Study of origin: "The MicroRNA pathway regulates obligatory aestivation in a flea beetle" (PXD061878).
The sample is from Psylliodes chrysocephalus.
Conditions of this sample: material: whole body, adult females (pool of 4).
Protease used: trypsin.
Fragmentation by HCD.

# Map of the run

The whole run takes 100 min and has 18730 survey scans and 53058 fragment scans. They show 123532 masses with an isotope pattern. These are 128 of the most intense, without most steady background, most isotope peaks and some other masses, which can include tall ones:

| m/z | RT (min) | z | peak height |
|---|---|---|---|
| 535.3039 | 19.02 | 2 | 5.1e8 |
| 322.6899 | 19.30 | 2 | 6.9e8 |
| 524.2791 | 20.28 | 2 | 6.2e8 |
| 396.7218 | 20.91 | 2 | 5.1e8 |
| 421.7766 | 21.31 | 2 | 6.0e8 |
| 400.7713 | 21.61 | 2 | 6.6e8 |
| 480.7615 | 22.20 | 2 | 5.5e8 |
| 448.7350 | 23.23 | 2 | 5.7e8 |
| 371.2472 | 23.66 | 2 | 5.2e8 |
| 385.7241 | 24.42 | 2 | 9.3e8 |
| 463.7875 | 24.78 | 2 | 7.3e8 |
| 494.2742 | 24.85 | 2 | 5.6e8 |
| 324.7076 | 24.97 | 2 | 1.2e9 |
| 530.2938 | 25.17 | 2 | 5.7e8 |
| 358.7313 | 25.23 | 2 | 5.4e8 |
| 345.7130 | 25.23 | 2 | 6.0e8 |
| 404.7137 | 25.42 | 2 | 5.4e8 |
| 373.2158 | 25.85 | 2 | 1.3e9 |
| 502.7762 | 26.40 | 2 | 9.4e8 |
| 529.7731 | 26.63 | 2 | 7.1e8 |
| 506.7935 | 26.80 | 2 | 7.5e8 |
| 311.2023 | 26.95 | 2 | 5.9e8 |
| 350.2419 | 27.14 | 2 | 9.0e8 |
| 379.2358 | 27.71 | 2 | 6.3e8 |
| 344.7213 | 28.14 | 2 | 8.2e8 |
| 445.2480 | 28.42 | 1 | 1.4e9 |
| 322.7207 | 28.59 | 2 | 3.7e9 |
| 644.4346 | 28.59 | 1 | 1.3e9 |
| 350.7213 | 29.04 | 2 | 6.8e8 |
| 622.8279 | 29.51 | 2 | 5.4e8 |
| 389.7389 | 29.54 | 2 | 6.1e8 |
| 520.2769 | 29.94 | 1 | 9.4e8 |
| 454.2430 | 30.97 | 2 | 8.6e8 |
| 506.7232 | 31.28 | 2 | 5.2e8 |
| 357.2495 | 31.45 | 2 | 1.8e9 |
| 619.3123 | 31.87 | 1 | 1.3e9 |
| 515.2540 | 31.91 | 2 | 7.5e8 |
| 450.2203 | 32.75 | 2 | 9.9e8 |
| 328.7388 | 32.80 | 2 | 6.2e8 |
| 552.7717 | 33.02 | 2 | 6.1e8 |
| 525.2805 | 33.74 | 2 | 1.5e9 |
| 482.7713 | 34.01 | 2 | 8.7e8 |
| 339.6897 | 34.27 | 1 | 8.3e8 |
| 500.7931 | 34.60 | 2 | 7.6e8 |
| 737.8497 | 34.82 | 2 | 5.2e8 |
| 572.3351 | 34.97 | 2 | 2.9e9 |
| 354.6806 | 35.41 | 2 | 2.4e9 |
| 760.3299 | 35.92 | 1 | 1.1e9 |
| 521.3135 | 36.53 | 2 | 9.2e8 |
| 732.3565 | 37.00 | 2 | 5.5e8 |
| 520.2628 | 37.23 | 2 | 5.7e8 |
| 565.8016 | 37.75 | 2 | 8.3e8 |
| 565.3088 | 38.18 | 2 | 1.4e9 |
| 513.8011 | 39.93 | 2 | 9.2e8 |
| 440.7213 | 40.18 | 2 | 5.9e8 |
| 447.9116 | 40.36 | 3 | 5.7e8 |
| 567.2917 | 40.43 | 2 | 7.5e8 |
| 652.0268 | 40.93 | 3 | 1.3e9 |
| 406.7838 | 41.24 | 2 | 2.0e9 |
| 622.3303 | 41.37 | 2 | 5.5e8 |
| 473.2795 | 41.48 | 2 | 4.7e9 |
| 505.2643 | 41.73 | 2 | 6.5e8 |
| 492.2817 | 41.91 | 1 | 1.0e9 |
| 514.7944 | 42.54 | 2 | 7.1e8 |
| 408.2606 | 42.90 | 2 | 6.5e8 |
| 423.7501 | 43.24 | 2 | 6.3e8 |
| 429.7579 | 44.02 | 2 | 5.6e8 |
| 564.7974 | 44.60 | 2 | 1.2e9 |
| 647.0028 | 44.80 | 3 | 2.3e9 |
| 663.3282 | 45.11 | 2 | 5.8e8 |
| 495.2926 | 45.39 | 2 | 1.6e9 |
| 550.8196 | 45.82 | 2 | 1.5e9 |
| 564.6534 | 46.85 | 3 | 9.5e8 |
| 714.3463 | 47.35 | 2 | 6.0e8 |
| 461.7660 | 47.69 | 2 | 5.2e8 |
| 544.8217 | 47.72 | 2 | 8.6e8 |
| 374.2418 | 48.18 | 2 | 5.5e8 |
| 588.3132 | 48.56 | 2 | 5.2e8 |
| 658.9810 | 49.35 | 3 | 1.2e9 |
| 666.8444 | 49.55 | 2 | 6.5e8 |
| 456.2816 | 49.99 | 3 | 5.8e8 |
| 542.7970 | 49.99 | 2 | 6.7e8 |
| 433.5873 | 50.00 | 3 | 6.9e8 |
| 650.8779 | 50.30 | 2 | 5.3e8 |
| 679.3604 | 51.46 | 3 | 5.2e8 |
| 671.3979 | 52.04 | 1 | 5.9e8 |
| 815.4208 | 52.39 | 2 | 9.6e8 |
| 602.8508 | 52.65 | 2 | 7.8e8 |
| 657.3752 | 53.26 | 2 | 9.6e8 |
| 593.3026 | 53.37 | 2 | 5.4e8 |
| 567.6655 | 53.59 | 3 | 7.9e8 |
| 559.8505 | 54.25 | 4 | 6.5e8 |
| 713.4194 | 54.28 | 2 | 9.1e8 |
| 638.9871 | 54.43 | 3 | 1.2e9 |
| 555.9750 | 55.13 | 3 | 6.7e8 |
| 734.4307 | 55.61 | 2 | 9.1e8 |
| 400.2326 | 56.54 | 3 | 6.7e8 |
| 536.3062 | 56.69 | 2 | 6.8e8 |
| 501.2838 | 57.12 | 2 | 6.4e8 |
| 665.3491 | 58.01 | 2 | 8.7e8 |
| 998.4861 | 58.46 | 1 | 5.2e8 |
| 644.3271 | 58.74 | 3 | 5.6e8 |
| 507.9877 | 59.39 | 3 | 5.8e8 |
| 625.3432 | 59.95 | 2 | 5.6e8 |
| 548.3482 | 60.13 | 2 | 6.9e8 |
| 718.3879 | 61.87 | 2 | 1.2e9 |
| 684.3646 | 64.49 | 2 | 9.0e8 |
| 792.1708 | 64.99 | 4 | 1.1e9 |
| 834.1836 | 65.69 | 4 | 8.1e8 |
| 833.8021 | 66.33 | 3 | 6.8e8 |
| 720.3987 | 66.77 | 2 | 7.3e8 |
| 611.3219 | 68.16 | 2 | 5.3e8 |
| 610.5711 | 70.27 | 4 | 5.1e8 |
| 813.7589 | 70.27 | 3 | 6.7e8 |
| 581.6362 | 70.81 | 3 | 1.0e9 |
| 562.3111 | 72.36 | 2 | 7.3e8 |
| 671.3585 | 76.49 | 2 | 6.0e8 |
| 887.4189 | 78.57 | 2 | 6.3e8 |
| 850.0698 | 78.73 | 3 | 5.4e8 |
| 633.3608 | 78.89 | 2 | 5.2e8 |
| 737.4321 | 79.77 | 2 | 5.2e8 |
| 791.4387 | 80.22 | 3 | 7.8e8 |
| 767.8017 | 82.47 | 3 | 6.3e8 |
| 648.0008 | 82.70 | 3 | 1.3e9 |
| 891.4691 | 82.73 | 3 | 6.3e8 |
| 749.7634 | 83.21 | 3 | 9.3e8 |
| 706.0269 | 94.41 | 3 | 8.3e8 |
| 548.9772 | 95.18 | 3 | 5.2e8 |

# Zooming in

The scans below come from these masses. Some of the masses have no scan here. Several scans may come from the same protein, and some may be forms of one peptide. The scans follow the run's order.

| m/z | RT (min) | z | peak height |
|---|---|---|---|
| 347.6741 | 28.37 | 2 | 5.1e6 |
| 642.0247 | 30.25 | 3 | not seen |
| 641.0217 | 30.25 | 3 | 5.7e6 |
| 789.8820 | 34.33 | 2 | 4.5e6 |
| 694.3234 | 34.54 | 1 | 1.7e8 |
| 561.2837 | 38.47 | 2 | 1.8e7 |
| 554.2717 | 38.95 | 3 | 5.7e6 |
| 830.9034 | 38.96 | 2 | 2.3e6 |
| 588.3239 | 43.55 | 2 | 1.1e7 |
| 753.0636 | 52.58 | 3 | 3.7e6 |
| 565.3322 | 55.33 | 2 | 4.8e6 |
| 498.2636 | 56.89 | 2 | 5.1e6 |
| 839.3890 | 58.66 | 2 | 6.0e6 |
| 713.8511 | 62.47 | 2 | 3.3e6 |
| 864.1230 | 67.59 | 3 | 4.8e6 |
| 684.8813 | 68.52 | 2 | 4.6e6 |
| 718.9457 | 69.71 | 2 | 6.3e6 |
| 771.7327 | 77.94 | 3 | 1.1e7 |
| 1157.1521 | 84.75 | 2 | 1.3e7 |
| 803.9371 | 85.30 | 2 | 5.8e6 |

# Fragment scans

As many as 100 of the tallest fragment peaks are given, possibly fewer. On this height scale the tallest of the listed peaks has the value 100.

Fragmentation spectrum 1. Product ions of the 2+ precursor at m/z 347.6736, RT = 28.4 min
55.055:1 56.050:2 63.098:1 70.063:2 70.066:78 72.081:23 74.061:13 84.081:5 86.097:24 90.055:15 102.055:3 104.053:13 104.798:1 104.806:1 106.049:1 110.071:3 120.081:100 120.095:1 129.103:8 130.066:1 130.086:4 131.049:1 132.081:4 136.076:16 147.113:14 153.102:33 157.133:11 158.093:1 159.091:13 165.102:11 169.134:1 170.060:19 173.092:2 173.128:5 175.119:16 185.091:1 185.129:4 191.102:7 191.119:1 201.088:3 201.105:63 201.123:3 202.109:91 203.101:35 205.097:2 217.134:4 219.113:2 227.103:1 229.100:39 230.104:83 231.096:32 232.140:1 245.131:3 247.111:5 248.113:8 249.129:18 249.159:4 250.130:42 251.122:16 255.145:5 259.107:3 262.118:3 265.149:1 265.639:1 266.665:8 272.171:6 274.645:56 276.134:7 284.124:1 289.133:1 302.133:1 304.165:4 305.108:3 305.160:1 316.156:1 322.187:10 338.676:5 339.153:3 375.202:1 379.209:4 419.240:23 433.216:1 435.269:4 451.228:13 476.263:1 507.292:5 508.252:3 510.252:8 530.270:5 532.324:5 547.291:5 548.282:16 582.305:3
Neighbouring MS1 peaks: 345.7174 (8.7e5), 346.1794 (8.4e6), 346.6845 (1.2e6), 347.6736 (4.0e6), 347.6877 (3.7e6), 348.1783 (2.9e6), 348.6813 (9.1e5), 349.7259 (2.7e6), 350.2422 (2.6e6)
Candidate: no peptide assigned

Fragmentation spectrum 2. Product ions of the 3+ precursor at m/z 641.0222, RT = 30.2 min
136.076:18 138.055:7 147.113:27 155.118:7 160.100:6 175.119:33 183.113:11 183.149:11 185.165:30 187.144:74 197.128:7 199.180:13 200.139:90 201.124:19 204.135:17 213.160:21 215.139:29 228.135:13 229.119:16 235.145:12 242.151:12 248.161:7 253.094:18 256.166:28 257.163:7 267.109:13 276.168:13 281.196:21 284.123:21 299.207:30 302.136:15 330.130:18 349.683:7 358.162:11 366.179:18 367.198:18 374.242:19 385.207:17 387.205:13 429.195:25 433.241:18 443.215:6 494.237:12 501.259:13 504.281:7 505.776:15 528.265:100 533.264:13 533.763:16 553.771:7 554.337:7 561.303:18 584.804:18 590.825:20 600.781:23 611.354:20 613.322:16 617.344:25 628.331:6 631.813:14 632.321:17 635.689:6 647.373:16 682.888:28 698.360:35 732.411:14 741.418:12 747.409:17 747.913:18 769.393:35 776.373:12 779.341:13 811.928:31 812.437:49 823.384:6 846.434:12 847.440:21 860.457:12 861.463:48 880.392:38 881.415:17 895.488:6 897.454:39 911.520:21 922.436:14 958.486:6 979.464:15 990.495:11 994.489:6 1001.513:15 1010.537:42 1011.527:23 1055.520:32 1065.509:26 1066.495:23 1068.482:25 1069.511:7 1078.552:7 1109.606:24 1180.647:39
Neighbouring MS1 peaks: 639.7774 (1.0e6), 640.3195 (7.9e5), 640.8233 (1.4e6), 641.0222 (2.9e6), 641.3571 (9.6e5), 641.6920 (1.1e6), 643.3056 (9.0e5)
Candidate: AKVEEAIAVLQAHQANTK
Match probability: 99%
Protein: Polyadenylate-binding protein (PSYICH_LOCUS9933, A0A9P0GGU6)
Explained peaks: 147.11 (y1); 183.11 (b2-NH3); 200.14 (b2); 248.16 (y2); 256.17 (int(AIA)); 281.20 (b3-H2O); 299.21 (b3); 330.13 (int(EEA)); 349.68 (y6^2+); 358.16 (int(VEE)); 385.21 (y7^2+); 433.24 (y4); 443.22 (int(EEAI)); 505.78 (y9^2+); 561.30 (y5); 590.83 (y11^2+); 617.34 (y17^3+); 628.33 (b6); 647.37 (y12^2+); 682.89 (y13^2+); 698.36 (y6); 741.42 (b7); 747.41 (y14^2+); 747.91 (y14^2+ isotope); 769.39 (y7); 811.93 (y15^2+); 861.46 (y16^2+); 897.45 (y8); 911.52 (b9); 1010.54 (y9); 1109.61 (y10); 1180.65 (y11)

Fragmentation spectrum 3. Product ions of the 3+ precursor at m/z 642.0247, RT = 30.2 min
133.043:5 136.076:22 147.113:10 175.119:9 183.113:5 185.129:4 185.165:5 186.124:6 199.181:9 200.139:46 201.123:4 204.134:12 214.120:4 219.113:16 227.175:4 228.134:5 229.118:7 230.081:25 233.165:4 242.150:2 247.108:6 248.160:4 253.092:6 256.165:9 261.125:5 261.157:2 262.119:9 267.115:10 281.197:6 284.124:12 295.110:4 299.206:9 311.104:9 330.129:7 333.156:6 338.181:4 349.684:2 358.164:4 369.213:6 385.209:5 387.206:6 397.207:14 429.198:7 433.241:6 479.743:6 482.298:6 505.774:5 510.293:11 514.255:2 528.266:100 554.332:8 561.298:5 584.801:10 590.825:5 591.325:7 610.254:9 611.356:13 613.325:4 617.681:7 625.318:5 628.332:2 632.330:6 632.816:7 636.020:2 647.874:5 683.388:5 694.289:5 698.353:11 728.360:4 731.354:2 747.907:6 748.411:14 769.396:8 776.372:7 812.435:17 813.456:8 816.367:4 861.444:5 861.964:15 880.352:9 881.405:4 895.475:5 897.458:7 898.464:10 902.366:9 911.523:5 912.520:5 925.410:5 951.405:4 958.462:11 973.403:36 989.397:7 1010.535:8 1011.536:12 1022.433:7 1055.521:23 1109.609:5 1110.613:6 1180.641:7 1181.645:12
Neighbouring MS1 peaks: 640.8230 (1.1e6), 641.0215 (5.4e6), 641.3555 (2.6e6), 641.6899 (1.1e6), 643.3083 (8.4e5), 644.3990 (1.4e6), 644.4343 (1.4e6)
Candidate: AKVEEAIAVLQAHQANTK with an M+3 precursor
Match probability: 99%
Protein: Polyadenylate-binding protein (PSYICH_LOCUS9933, A0A9P0GGU6)
Explained peaks: 147.11 (y1); 183.11 (b2-NH3); 200.14 (b2); 248.16 (y2); 281.20 (b3-H2O); 299.21 (b3); 349.68 (y6^2+); 385.21 (y7^2+); 433.24 (y4); 505.77 (y9^2+); 561.30 (y5); 590.83 (y11^2+); 591.33 (y11^2+ isotope); 628.33 (b6); 698.35 (y6); 769.40 (y7); 897.46 (y8); 898.46 (y8 isotope); 911.52 (b9); 912.52 (b9 isotope); 1010.54 (y9); 1011.54 (y9 isotope); 1109.61 (y10); 1110.61 (y10 isotope); 1180.64 (y11); 1181.65 (y11 isotope)

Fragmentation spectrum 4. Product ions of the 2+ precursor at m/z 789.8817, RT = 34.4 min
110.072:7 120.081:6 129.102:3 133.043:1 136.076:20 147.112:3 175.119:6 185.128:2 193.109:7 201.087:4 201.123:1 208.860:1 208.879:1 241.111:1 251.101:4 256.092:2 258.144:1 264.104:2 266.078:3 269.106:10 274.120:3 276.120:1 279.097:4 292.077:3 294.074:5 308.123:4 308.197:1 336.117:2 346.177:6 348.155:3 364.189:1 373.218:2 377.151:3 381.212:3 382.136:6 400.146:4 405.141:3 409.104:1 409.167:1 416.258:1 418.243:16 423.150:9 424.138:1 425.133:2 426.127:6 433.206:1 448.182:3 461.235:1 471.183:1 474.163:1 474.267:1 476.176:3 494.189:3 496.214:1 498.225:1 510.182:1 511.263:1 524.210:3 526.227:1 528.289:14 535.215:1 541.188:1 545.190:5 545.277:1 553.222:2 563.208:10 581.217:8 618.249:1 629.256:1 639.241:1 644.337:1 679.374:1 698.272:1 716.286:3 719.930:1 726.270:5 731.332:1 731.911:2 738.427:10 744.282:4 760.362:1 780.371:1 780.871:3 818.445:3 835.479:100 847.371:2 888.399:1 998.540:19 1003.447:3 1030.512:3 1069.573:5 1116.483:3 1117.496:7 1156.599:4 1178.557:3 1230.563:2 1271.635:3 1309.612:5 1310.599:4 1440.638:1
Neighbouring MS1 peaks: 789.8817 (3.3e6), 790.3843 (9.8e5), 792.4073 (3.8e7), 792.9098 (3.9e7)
Candidate: SGYDSAYPPLPQQR
Match probability: 99%
Protein: RRM domain-containing protein (PSYICH_LOCUS2705, A0A9P0CIU7)
Explained peaks: 136.08 (imm(Y)); 175.12 (y1); 251.10 (int(YD-CO)); 279.10 (int(YD)); 308.12 (b3); 308.20 (int(PPL)); 336.12 (int(GYD)); 405.14 (b4-H2O); 418.24 (y7^2+); 423.15 (b4); 510.18 (b5); 511.26 (y4-NH3); 528.29 (y4); 553.22 (a6); 563.21 (b6-H2O); 581.22 (b6); 716.29 (a7); 726.27 (b7-H2O); 738.43 (y6); 744.28 (b7); 780.87 (p-H2O^2+); 818.45 (y7-NH3); 835.48 (y7); 998.54 (y8); 1069.57 (y9); 1156.60 (y10); 1271.64 (y11)

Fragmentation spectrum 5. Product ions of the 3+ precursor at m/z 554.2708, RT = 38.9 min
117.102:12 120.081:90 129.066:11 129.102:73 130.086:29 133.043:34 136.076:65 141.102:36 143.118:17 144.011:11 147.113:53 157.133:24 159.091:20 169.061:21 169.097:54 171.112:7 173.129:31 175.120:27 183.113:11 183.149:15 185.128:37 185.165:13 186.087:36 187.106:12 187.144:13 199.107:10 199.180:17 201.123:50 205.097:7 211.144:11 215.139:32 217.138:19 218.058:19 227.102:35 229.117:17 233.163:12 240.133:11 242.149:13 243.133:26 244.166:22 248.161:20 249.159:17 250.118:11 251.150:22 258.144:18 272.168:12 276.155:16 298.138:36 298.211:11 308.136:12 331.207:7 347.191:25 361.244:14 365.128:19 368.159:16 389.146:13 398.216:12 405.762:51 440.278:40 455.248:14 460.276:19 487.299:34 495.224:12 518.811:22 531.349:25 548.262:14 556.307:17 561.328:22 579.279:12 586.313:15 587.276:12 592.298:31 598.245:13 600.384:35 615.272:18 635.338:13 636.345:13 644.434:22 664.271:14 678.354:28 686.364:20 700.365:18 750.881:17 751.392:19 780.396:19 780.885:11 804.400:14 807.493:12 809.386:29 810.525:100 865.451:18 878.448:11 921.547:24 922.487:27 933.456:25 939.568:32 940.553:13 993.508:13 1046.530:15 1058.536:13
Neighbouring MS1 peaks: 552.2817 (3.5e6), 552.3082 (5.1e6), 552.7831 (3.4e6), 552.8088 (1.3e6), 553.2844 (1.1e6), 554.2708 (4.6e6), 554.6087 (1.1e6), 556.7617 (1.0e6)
Candidate: C(cam)GFLHLEDQTLAEK
Match probability: 99%
Protein: RRM domain-containing protein (PSYICH_LOCUS2705, A0A9P0CIU7)
Explained peaks: 120.08 (imm(F)); 129.10 (y1-H2O); 130.09 (y1-NH3); 133.04 (a1); 147.11 (y1); 218.06 (b2); 258.14 (y2-H2O); 276.16 (y2); 308.14 (b5^2+); 347.19 (y3); 365.13 (b3); 398.22 (int(FLH)); 460.28 (y4); 548.26 (p-H2O^3+); 561.33 (y5); 587.28 (a5); 592.30 (y10^2+); 615.27 (b5); 750.88 (y13^2+); 804.40 (y7); 933.46 (y8); 1046.53 (y9)
Likely also present: APEPILGVGVR (2+, m/z 554.33): 169.10 (b2); 175.12 (y1); 298.14 (b3); 331.21 (y3); 487.30 (y5); 600.38 (y6)

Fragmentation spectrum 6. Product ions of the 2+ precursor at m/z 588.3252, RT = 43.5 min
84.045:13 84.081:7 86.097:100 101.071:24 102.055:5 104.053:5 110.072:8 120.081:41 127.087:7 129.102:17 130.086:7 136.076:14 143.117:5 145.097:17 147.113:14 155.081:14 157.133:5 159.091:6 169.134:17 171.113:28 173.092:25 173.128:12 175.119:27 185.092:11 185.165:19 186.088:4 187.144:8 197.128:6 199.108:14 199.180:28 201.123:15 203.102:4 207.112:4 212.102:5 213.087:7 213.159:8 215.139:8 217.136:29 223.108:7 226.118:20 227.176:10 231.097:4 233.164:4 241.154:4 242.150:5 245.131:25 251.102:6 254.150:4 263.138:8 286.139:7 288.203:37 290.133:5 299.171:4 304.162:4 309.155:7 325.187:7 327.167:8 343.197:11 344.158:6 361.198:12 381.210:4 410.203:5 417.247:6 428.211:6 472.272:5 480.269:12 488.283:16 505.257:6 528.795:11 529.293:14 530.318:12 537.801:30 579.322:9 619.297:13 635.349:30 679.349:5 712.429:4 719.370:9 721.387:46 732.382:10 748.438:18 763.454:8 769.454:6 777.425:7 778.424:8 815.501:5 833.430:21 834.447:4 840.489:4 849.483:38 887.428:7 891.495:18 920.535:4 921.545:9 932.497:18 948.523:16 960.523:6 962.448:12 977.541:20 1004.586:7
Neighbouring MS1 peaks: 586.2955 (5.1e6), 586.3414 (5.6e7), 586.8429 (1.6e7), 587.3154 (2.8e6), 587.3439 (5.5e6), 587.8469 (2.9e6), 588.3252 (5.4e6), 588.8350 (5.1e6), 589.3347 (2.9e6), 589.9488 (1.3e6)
Candidate: TPQTLFALER
Match probability: 99%
Protein: Myosin motor domain-containing protein (PSYICH_LOCUS5117, A0A9P0G6Y3)
Explained peaks: 84.05 (imm(E-H2O)); 86.10 (imm(L/I)); 101.07 (imm(Q)); 102.06 (imm(E)); 120.08 (imm(F)); 171.11 (a2); 175.12 (y1); 199.11 (b2); 299.17 (a3); 304.16 (y2); 309.16 (b3-H2O); 325.19 (int(QTL-H2O)); 327.17 (b3); 343.20 (int(QTL)); 410.20 (b4-H2O); 417.25 (y3); 428.21 (b4); 480.27 (y8-H2O^2+); 488.28 (y4); 528.80 (y9-H2O^2+); 529.29 (y9-NH3^2+); 537.80 (y9^2+); 579.32 (p-H2O^2+); 635.35 (y5); 748.44 (y6); 849.48 (y7); 960.52 (y8-NH3); 977.54 (y8)

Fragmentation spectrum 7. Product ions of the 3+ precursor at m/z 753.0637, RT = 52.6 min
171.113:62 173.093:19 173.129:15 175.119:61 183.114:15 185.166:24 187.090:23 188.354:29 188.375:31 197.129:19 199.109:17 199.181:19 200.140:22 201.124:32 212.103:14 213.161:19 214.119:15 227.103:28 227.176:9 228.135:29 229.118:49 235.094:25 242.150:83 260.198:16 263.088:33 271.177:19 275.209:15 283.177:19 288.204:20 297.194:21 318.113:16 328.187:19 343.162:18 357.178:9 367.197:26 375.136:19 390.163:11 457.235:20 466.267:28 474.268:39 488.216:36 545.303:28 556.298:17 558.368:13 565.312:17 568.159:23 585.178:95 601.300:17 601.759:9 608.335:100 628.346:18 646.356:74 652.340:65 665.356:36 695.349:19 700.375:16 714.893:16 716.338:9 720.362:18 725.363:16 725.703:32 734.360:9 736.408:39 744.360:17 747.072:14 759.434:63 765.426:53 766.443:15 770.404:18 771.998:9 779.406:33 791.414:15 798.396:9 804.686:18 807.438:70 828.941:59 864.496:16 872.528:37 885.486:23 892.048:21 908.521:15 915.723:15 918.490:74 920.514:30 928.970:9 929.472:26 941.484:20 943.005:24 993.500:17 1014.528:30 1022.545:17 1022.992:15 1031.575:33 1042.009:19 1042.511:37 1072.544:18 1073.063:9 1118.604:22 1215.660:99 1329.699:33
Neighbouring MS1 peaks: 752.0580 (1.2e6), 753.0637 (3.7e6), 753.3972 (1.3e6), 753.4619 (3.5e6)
Candidate: LGAMDLVEVNPSLGTEQEVKK
Match probability: 99%
Protein: Arginase (PSYICH_LOCUS5618, A0A9P0G702)
Explained peaks: 171.11 (b2); 242.15 (b3); 275.21 (y2); 318.11 (int(AMD)); 328.19 (int(DLV)); 343.16 (int(EVN)); 357.18 (int(QEV)); 375.14 (int(GAMD)); 488.22 (b5); 601.30 (b6); 608.34 (y11^2+); 665.36 (y12^2+); 700.38 (b7); 714.89 (y13^2+); 747.07 (p-H2O^3+); 770.40 (y14-H2O^2+); 779.41 (y14^2+); 828.94 (y15^2+); 885.49 (y16^2+); 918.49 (y8); 943.01 (y17^2+); 1014.53 (y9-NH3); 1031.58 (y9); 1042.51 (b10); 1072.54 (y20^2+); 1118.60 (y10); 1215.66 (y11); 1329.70 (y12)

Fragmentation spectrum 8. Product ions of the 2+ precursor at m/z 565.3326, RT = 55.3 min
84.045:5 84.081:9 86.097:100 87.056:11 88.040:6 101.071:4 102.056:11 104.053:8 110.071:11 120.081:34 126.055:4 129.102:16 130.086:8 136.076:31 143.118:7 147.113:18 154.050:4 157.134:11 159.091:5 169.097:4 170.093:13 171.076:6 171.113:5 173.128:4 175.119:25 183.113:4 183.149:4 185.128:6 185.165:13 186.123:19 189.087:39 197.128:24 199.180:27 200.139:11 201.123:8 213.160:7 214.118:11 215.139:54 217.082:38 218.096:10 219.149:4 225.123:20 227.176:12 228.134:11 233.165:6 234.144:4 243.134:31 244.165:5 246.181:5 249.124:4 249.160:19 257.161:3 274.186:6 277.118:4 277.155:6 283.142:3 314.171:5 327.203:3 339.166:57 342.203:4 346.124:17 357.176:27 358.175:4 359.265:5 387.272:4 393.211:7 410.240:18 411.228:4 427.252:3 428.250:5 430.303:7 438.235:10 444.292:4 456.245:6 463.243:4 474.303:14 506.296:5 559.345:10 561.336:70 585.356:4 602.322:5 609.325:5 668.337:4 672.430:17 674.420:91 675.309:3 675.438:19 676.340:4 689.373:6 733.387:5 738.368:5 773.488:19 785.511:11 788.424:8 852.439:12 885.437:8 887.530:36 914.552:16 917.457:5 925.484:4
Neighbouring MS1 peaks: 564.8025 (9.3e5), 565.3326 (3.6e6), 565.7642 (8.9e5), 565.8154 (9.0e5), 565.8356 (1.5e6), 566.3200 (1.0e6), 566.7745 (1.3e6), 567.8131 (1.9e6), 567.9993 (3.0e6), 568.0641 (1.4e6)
Candidate: ELNVLSSIVR
Match probability: 99%
Protein: peptidyl-tRNA hydrolase (PSYICH_LOCUS12469, A0A9P0D4M4)
Explained peaks: 84.05 (imm(E-H2O)); 86.10 (imm(L/I)); 87.06 (imm(N)); 102.06 (a1); 173.13 (int(LS-CO)); 175.12 (y1); 183.11 (int(LS-H2O)); 185.17 (int(VL-CO)); 186.12 (int(NV-CO)); 200.14 (int(LN-CO)); 201.12 (int(LS)); 213.16 (int(VL)); 214.12 (int(NV)); 215.14 (a2); 225.12 (b2-H2O); 228.13 (int(LN)); 243.13 (b2); 257.16 (y2-NH3); 274.19 (y2); 327.20 (int(LNV)); 339.17 (b3-H2O); 357.18 (b3); 387.27 (y3); 428.25 (a4); 438.24 (b4-H2O); 456.25 (b4); 474.30 (y4); 561.34 (y5); 674.42 (y6); 773.49 (y7); 887.53 (y8)

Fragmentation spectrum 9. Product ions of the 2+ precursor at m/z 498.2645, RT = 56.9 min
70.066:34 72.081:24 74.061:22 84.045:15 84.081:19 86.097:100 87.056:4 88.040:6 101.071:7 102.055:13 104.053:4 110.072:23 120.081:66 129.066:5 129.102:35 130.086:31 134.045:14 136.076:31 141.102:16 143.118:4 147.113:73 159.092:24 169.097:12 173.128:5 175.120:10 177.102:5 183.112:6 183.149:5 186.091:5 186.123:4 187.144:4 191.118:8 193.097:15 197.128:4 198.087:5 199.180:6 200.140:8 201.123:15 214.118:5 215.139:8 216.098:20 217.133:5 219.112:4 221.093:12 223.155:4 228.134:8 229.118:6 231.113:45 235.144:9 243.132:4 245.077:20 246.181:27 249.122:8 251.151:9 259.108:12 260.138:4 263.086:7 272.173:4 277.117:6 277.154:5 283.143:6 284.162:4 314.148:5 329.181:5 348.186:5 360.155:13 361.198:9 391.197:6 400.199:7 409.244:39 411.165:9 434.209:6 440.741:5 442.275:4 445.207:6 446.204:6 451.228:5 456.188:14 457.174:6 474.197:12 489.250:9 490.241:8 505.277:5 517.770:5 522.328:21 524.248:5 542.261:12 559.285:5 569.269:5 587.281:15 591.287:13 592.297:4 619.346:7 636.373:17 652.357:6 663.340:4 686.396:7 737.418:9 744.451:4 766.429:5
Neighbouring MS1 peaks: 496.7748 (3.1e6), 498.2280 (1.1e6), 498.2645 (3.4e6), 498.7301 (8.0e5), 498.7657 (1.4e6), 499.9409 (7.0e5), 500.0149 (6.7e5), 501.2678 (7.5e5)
Candidate: (pyro)-QFTNIYVK
Match probability: 99%
Protein: Polyadenylate-binding protein (PSYICH_LOCUS9933, A0A9P0GGU6)
Explained peaks: 72.08 (imm(V)); 74.06 (imm(T)); 84.05 (a1); 84.08 (imm(K-NH3)); 86.10 (imm(L/I)); 87.06 (imm(N)); 101.07 (imm(Q)); 120.08 (imm(F)); 129.10 (y1-H2O); 130.09 (y1-NH3); 136.08 (imm(Y)); 147.11 (y1); 198.09 (int(TN-H2O)); 200.14 (int(NI-CO)); 216.10 (int(TN)); 228.13 (int(NI)); 231.11 (a2); 246.18 (y2); 249.12 (int(FT)); 259.11 (b2); 277.15 (int(IY)); 329.18 (int(TNI)); 360.16 (b3); 391.20 (int(NIY)); 409.24 (y3); 446.20 (a4); 456.19 (b4-H2O); 457.17 (b4-NH3); 474.20 (b4); 522.33 (y4); 559.29 (a5); 569.27 (b5-H2O); 587.28 (b5); 619.35 (y5-NH3); 636.37 (y5); 737.42 (y6)

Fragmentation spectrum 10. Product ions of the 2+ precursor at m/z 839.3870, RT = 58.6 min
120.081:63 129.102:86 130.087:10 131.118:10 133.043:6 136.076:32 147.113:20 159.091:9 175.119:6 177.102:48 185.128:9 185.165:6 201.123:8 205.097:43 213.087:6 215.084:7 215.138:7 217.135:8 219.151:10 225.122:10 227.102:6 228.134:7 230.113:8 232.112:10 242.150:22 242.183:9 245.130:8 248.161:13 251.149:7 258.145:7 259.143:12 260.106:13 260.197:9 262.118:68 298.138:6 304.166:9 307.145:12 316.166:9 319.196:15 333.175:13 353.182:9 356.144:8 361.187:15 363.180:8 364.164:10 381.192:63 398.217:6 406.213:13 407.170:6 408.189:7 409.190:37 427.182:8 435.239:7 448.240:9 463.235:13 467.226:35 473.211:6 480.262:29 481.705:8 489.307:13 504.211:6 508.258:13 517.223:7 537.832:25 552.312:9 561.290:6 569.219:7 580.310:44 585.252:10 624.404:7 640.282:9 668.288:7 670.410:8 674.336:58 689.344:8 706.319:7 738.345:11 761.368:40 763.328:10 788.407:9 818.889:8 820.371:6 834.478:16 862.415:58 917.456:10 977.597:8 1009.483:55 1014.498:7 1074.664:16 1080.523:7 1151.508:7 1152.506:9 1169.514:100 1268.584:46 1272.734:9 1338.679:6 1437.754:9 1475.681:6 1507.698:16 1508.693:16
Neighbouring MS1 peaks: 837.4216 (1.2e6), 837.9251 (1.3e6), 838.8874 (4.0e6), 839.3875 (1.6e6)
Candidate: GFGFVC(cam)FTSPEEATK with an M+1 precursor
Match probability: 99%
Protein: Polyadenylate-binding protein (PSYICH_LOCUS9933, A0A9P0GGU6)
Explained peaks: 120.08 (imm(F)); 129.10 (y1-H2O); 130.09 (y1-NH3); 133.04 (imm(C(cam))); 147.11 (y1); 177.10 (a2); 205.10 (b2); 227.10 (int(PE)); 232.11 (int(VC(cam)-CO)); 248.16 (y2); 260.11 (int(VC(cam))); 262.12 (b3); 304.17 (int(GFV)); 319.20 (y3); 356.14 (int(PEE)); 381.19 (y7^2+); 409.19 (b4); 427.18 (int(PEEA)); 448.24 (y4); 480.26 (a5); 508.26 (b5); 668.29 (b6); 674.34 (y6); 761.37 (y7); 862.42 (y8); 1009.48 (y9); 1151.51 (y10-H2O); 1152.51 (y10-H2O isotope); 1169.51 (y10); 1268.58 (y11)

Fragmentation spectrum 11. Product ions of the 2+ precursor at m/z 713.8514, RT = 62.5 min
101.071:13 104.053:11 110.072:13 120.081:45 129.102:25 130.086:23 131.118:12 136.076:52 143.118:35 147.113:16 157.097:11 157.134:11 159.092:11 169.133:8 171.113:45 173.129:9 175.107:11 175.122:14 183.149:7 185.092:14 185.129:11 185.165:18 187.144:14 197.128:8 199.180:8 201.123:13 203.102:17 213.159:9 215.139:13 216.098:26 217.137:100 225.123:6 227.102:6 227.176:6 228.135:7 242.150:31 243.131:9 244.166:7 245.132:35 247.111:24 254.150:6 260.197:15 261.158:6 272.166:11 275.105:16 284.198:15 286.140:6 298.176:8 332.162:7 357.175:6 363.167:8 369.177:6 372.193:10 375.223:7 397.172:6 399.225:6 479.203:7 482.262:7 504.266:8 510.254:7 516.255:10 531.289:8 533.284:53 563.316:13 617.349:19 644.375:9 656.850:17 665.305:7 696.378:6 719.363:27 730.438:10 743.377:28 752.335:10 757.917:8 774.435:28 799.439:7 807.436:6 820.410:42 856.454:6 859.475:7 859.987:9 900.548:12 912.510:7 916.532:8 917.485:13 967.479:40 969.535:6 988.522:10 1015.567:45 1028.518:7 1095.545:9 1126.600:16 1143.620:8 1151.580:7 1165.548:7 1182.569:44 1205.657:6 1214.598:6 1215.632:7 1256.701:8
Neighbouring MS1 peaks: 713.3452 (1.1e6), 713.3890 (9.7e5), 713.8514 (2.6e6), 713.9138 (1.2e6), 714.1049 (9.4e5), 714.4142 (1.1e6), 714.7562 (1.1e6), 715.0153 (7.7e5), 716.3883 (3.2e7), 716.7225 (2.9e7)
Candidate: MISQFTWPNFR
Match probability: 99%
Protein: Myosin motor domain-containing protein (PSYICH_LOCUS5117, A0A9P0G6Y3)
Explained peaks: 101.07 (imm(Q)); 104.05 (imm(M)); 120.08 (imm(F)); 159.09 (imm(W)); 217.14 (a2); 245.13 (b2); 332.16 (b3); 363.17 (int(SQF)); 516.26 (y4-NH3); 533.28 (y4); 719.36 (y5); 820.41 (y6); 967.48 (y7); 1095.55 (y8); 1165.55 (y9-NH3); 1182.57 (y9)

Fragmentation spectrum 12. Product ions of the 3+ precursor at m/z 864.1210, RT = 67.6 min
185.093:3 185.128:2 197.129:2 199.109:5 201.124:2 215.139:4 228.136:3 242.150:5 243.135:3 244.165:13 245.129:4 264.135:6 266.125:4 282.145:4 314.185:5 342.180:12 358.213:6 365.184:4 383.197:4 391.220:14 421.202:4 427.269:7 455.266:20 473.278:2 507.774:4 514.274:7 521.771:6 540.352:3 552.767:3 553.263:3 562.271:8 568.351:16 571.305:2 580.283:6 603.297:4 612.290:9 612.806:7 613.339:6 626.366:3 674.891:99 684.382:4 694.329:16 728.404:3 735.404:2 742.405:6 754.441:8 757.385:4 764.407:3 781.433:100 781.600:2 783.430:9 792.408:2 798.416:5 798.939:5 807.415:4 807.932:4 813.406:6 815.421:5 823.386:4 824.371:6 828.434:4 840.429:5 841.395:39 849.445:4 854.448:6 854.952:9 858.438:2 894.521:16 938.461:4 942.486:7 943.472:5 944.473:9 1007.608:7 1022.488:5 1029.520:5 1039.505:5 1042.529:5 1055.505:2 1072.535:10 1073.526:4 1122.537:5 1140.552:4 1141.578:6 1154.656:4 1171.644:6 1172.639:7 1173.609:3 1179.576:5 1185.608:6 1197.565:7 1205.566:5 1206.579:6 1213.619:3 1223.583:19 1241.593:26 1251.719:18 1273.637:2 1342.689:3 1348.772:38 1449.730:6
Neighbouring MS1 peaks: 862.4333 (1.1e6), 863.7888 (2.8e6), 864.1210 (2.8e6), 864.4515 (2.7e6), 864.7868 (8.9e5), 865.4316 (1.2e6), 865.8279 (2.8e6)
Candidate: HQNSINFPTTTPPFLIPAVGQGPR with an M+1 precursor
Match probability: 99%
Protein: Polyadenylate-binding protein (PSYICH_LOCUS9933, A0A9P0GGU6)
Explained peaks: 199.11 (int(PT)); 201.12 (int(SI)); 228.14 (int(IN)); 245.13 (int(FP)); 266.13 (b2); 342.18 (int(PPF)); 358.21 (int(PFL)); 391.22 (y8^2+); 421.20 (b7^2+); 455.27 (int(PPFL)); 514.27 (y5); 562.27 (b5-H2O); 568.35 (int(PPFLI)); 580.28 (b5); 612.29 (b11-H2O^2+); 613.34 (y6); 626.37 (y12^2+); 674.89 (y13^2+); 684.38 (y7); 694.33 (b6); 764.41 (y8-NH3); 781.43 (y8); 813.41 (a7); 823.39 (b7-H2O); 824.37 (b7-NH3); 841.40 (b7); 894.52 (y9); 938.46 (b8); 1007.61 (y10); 1039.51 (b9); 1122.54 (b10-H2O); 1140.55 (b10); 1154.66 (y11); 1223.58 (b11-H2O); 1241.59 (b11); 1251.72 (y12); 1348.77 (y13)

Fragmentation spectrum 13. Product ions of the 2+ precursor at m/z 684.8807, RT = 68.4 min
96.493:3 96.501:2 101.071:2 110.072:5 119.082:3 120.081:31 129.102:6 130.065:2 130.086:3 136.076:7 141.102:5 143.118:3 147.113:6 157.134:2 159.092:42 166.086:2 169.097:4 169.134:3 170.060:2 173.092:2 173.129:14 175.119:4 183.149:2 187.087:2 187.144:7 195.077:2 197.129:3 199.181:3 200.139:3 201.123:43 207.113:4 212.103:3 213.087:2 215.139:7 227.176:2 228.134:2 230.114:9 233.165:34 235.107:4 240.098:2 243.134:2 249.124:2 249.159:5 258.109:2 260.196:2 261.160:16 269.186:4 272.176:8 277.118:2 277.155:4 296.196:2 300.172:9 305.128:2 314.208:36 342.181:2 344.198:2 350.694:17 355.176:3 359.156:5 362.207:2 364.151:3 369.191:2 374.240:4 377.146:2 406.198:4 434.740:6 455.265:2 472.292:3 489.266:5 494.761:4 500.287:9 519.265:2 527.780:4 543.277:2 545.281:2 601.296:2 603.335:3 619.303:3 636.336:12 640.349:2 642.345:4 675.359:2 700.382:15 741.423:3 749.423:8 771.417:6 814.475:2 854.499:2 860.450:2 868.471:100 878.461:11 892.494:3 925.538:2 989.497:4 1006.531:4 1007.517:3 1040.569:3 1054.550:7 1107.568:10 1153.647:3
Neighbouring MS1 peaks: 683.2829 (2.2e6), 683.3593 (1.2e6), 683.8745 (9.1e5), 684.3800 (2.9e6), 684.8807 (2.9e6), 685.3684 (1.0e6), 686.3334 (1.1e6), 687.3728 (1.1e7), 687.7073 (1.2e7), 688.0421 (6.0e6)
Candidate: SILWPAPPLSMR with an M+1 precursor
Match probability: 99%
Protein: Myosin motor domain-containing protein (PSYICH_LOCUS5117, A0A9P0G6Y3)
Explained peaks: 141.10 (int(PA-CO)); 159.09 (imm(W)); 169.10 (int(PA)); 173.13 (a2); 175.12 (y1); 199.18 (int(IL-CO)); 201.12 (b2); 227.18 (int(IL)); 272.18 (int(LW-CO)); 296.20 (b3-H2O); 300.17 (int(LW)); 314.21 (b3); 342.18 (y6-NH3^2+); 350.69 (y6^2+); 355.18 (int(WPA)); 434.74 (y8^2+); 472.29 (a4); 500.29 (b4); 519.27 (y9-NH3^2+); 527.78 (y9^2+); 603.34 (y5); 700.38 (y6); 771.42 (y7); 868.47 (y8); 1054.55 (y9)

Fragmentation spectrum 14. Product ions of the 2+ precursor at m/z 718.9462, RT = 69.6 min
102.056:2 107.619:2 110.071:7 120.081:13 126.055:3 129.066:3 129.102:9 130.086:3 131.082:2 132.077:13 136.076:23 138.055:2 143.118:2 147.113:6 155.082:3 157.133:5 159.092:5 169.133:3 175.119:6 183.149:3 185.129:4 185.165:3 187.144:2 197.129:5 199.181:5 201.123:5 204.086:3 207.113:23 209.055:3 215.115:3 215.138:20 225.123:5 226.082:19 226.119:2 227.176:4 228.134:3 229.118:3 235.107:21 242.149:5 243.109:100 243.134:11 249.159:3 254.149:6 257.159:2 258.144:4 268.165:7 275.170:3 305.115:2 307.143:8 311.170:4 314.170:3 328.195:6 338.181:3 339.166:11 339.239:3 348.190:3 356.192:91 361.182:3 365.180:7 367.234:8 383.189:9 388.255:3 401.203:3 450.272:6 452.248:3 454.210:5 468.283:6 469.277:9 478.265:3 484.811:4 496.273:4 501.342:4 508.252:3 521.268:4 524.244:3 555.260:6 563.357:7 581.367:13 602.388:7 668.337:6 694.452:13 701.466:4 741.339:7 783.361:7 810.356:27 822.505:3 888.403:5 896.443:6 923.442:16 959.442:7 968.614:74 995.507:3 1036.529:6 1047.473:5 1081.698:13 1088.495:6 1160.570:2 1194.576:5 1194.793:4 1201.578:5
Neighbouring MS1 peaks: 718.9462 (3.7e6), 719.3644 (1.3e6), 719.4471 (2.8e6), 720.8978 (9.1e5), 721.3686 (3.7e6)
Candidate: NQLLPGIVTLIQK
Match probability: 99%
Protein: Myosin motor domain-containing protein (PSYICH_LOCUS5117, A0A9P0G6Y3)
Explained peaks: 129.10 (y1-H2O); 130.09 (y1-NH3); 147.11 (y1); 155.08 (int(PG)); 187.14 (int(TL-CO)); 197.13 (int(TL-H2O)); 199.18 (int(LL-CO)); 201.12 (int(VT)); 215.12 (a2); 215.14 (int(TL)); 226.08 (b2-NH3); 227.18 (int(LL)); 242.15 (int(QL)); 243.11 (b2); 257.16 (y2-H2O); 258.14 (y2-NH3); 268.17 (int(LPG)); 275.17 (y2); 328.20 (a3); 338.18 (b3-H2O); 339.17 (b3-NH3); 356.19 (b3); 367.23 (int(PGIV)); 388.26 (y3); 452.25 (b4-NH3); 468.28 (int(PGIVT)); 469.28 (b4); 484.81 (y9^2+); 501.34 (y4); 581.37 (int(PGIVTL)); 602.39 (y5); 968.61 (y9); 1081.70 (y10); 1194.79 (y11)

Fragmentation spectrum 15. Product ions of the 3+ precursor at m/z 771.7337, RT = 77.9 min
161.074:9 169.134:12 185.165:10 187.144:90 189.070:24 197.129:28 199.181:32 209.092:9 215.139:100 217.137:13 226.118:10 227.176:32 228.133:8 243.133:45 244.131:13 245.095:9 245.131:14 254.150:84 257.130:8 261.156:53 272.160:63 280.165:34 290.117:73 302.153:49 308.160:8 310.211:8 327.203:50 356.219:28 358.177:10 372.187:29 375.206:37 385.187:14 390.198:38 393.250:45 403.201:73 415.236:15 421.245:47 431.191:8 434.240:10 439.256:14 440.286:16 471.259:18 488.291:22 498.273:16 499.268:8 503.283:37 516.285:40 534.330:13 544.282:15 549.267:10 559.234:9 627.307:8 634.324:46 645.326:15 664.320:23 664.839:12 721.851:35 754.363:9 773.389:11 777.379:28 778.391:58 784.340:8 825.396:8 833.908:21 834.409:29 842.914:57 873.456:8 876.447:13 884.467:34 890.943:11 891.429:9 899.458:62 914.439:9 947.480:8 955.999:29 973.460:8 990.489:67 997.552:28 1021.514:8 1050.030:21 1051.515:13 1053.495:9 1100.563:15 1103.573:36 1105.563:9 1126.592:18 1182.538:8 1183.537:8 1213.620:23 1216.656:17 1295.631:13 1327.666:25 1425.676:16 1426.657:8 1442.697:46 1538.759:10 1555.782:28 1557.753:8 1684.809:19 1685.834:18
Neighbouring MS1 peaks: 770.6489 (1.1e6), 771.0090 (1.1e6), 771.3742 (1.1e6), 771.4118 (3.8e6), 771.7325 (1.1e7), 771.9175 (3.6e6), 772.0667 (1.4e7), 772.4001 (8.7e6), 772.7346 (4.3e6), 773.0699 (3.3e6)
Candidate: ITGMLLEIDNSELIHMIENK
Match probability: 99%
Protein: Polyadenylate-binding protein (PSYICH_LOCUS9933, A0A9P0GGU6)
Explained peaks: 161.07 (int(GM-CO)); 187.14 (a2); 189.07 (int(GM)); 197.13 (b2-H2O); 199.18 (int(LL-CO)); 215.14 (b2); 217.14 (int(ML-CO)); 227.18 (int(LL)); 243.13 (int(LE)); 244.13 (y2-NH3); 245.13 (int(ML)); 254.15 (b3-H2O); 261.16 (y2); 272.16 (b3); 290.12 (int(TGM)); 302.15 (int(GML)); 356.22 (int(LLE)); 372.19 (y3-H2O); 375.21 (a4); 385.19 (b4-H2O); 390.20 (y3); 403.20 (b4); 415.24 (int(GMLL)); 488.29 (a5); 498.27 (b5-H2O); 503.28 (y4); 516.29 (b5); 634.32 (y5); 721.85 (y12^2+); 754.36 (y6-NH3); 778.39 (y13^2+); 833.91 (y14-H2O^2+); 834.41 (y14-NH3^2+); 842.91 (y14^2+); 884.47 (y7); 890.94 (y15-NH3^2+); 899.46 (y15^2+); 947.48 (y16-NH3^2+); 956.00 (y16^2+); 997.55 (y8); 1021.51 (y17^2+); 1050.03 (y18^2+); 1100.56 (b10); 1126.59 (y9); 1213.62 (y10); 1327.67 (y11); 1425.68 (y12-NH3); 1442.70 (y12); 1538.76 (y13-NH3); 1555.78 (y13); 1684.81 (y14)

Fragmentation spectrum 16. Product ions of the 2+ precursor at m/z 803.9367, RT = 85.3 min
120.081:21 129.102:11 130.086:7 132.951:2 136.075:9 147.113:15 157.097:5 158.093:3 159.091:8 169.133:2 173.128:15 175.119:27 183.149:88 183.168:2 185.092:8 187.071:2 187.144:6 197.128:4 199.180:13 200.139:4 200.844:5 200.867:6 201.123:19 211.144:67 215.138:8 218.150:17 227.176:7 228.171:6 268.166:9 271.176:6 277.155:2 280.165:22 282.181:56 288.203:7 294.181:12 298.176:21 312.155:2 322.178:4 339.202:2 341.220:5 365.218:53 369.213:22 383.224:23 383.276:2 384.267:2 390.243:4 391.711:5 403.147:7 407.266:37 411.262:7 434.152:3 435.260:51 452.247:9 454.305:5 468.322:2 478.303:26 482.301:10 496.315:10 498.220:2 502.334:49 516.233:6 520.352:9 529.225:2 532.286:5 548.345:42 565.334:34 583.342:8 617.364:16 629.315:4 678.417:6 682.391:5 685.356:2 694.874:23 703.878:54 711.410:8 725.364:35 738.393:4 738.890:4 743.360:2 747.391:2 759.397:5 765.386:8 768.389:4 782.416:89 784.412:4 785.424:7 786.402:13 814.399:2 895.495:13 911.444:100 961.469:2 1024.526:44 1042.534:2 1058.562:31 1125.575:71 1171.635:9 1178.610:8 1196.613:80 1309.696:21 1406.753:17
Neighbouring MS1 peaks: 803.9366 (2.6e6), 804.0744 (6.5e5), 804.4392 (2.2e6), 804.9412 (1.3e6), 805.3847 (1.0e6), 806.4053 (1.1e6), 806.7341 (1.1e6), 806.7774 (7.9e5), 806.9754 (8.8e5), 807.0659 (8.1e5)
Candidate: ISPLATIWC(cam)SLFAK
Match probability: 99%
Protein: G-protein coupled receptors family 1 profile domain-containing protein (PSYICH_LOCUS5176, A0A9P0CIV9)
Explained peaks: 120.08 (imm(F)); 129.10 (y1-H2O); 130.09 (y1-NH3); 147.11 (y1); 157.10 (int(SP-CO)); 159.09 (imm(W)); 173.13 (a2); 183.15 (int(PL-CO)); 185.09 (int(SP)); 187.14 (int(TI-CO)); 197.13 (int(TI-H2O)); 200.14 (y2-H2O); 201.12 (b2); 211.14 (int(PL)); 215.14 (int(TI)); 218.15 (y2); 280.17 (b3-H2O); 282.18 (int(PLA)); 298.18 (b3); 365.22 (y3); 369.21 (int(SPLA)); 411.26 (b4); 434.15 (int(WC(cam)S)); 454.31 (a5); 478.30 (y4); 482.30 (b5); 496.32 (int(PLATI)); 565.33 (y5); 583.34 (b6); 678.42 (b7-H2O); 682.39 (int(PLATIW)); 694.87 (y12-H2O^2+); 703.88 (y12^2+); 725.36 (y6); 738.39 (y13-H2O^2+); 738.89 (y13-H2O^2+ isotope); 747.39 (y13^2+); 911.44 (y7); 1024.53 (y8); 1042.53 (b9); 1125.58 (y9); 1178.61 (y10-H2O); 1196.61 (y10); 1309.70 (y11); 1406.75 (y12)

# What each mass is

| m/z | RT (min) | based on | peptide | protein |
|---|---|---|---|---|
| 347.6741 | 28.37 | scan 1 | no label | - |
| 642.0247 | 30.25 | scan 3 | AKVEEAIAVLQAHQANTK with an M+3 precursor | Polyadenylate-binding protein (A0A9P0GGU6) |
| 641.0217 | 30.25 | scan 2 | AKVEEAIAVLQAHQANTK | Polyadenylate-binding protein (A0A9P0GGU6) |
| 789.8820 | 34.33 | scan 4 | SGYDSAYPPLPQQR | RRM domain-containing protein (A0A9P0CIU7) |
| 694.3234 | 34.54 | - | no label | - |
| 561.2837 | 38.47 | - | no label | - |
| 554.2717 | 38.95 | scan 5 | C(cam)GFLHLEDQTLAEK | RRM domain-containing protein (A0A9P0CIU7) |
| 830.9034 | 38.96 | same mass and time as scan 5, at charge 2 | C(cam)GFLHLEDQTLAEK | RRM domain-containing protein (A0A9P0CIU7) |
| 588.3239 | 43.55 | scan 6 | TPQTLFALER | Myosin motor domain-containing protein (A0A9P0G6Y3) |
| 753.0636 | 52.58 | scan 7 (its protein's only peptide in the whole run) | LGAMDLVEVNPSLGTEQEVKK | Arginase (A0A9P0G702) (rests on one peptide) |
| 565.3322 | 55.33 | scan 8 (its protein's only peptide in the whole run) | ELNVLSSIVR | peptidyl-tRNA hydrolase (A0A9P0D4M4) (rests on one peptide) |
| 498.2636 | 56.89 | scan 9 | (pyro)-QFTNIYVK | Polyadenylate-binding protein (A0A9P0GGU6) |
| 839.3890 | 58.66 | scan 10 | GFGFVC(cam)FTSPEEATK with an M+1 precursor | Polyadenylate-binding protein (A0A9P0GGU6) |
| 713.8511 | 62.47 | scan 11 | MISQFTWPNFR | Myosin motor domain-containing protein (A0A9P0G6Y3) |
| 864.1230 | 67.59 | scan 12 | HQNSINFPTTTPPFLIPAVGQGPR with an M+1 precursor | Polyadenylate-binding protein (A0A9P0GGU6) |
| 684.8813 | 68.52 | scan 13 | SILWPAPPLSMR with an M+1 precursor | Myosin motor domain-containing protein (A0A9P0G6Y3) |
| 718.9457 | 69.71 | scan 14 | NQLLPGIVTLIQK | Myosin motor domain-containing protein (A0A9P0G6Y3) |
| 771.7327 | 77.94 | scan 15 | ITGMLLEIDNSELIHMIENK | Polyadenylate-binding protein (A0A9P0GGU6) |
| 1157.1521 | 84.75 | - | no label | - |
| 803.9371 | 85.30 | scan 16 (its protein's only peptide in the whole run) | ISPLATIWC(cam)SLFAK | G-protein coupled receptors family 1 profile domain-containing protein (A0A9P0CIV9) (rests on one peptide) |

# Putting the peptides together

- Scans 2, 3, 9, 10, 12 and 15: 5 peptides of Polyadenylate-binding protein (PSYICH_LOCUS9933, A0A9P0GGU6). These scans cover residues 191-198, 336-350, 393-416, 547-566 and 571-588 of its 595 residues.
- Scans 4 and 5: 2 peptides of RRM domain-containing protein (PSYICH_LOCUS2705, A0A9P0CIU7). These scans cover residues 45-58 and 363-376 of its 392 residues.
- Scans 6, 11, 13 and 14: 4 peptides of Myosin motor domain-containing protein (PSYICH_LOCUS5117, A0A9P0G6Y3). These scans cover residues 1-11, 43-52, 55-67 and 119-130 of its 238 residues.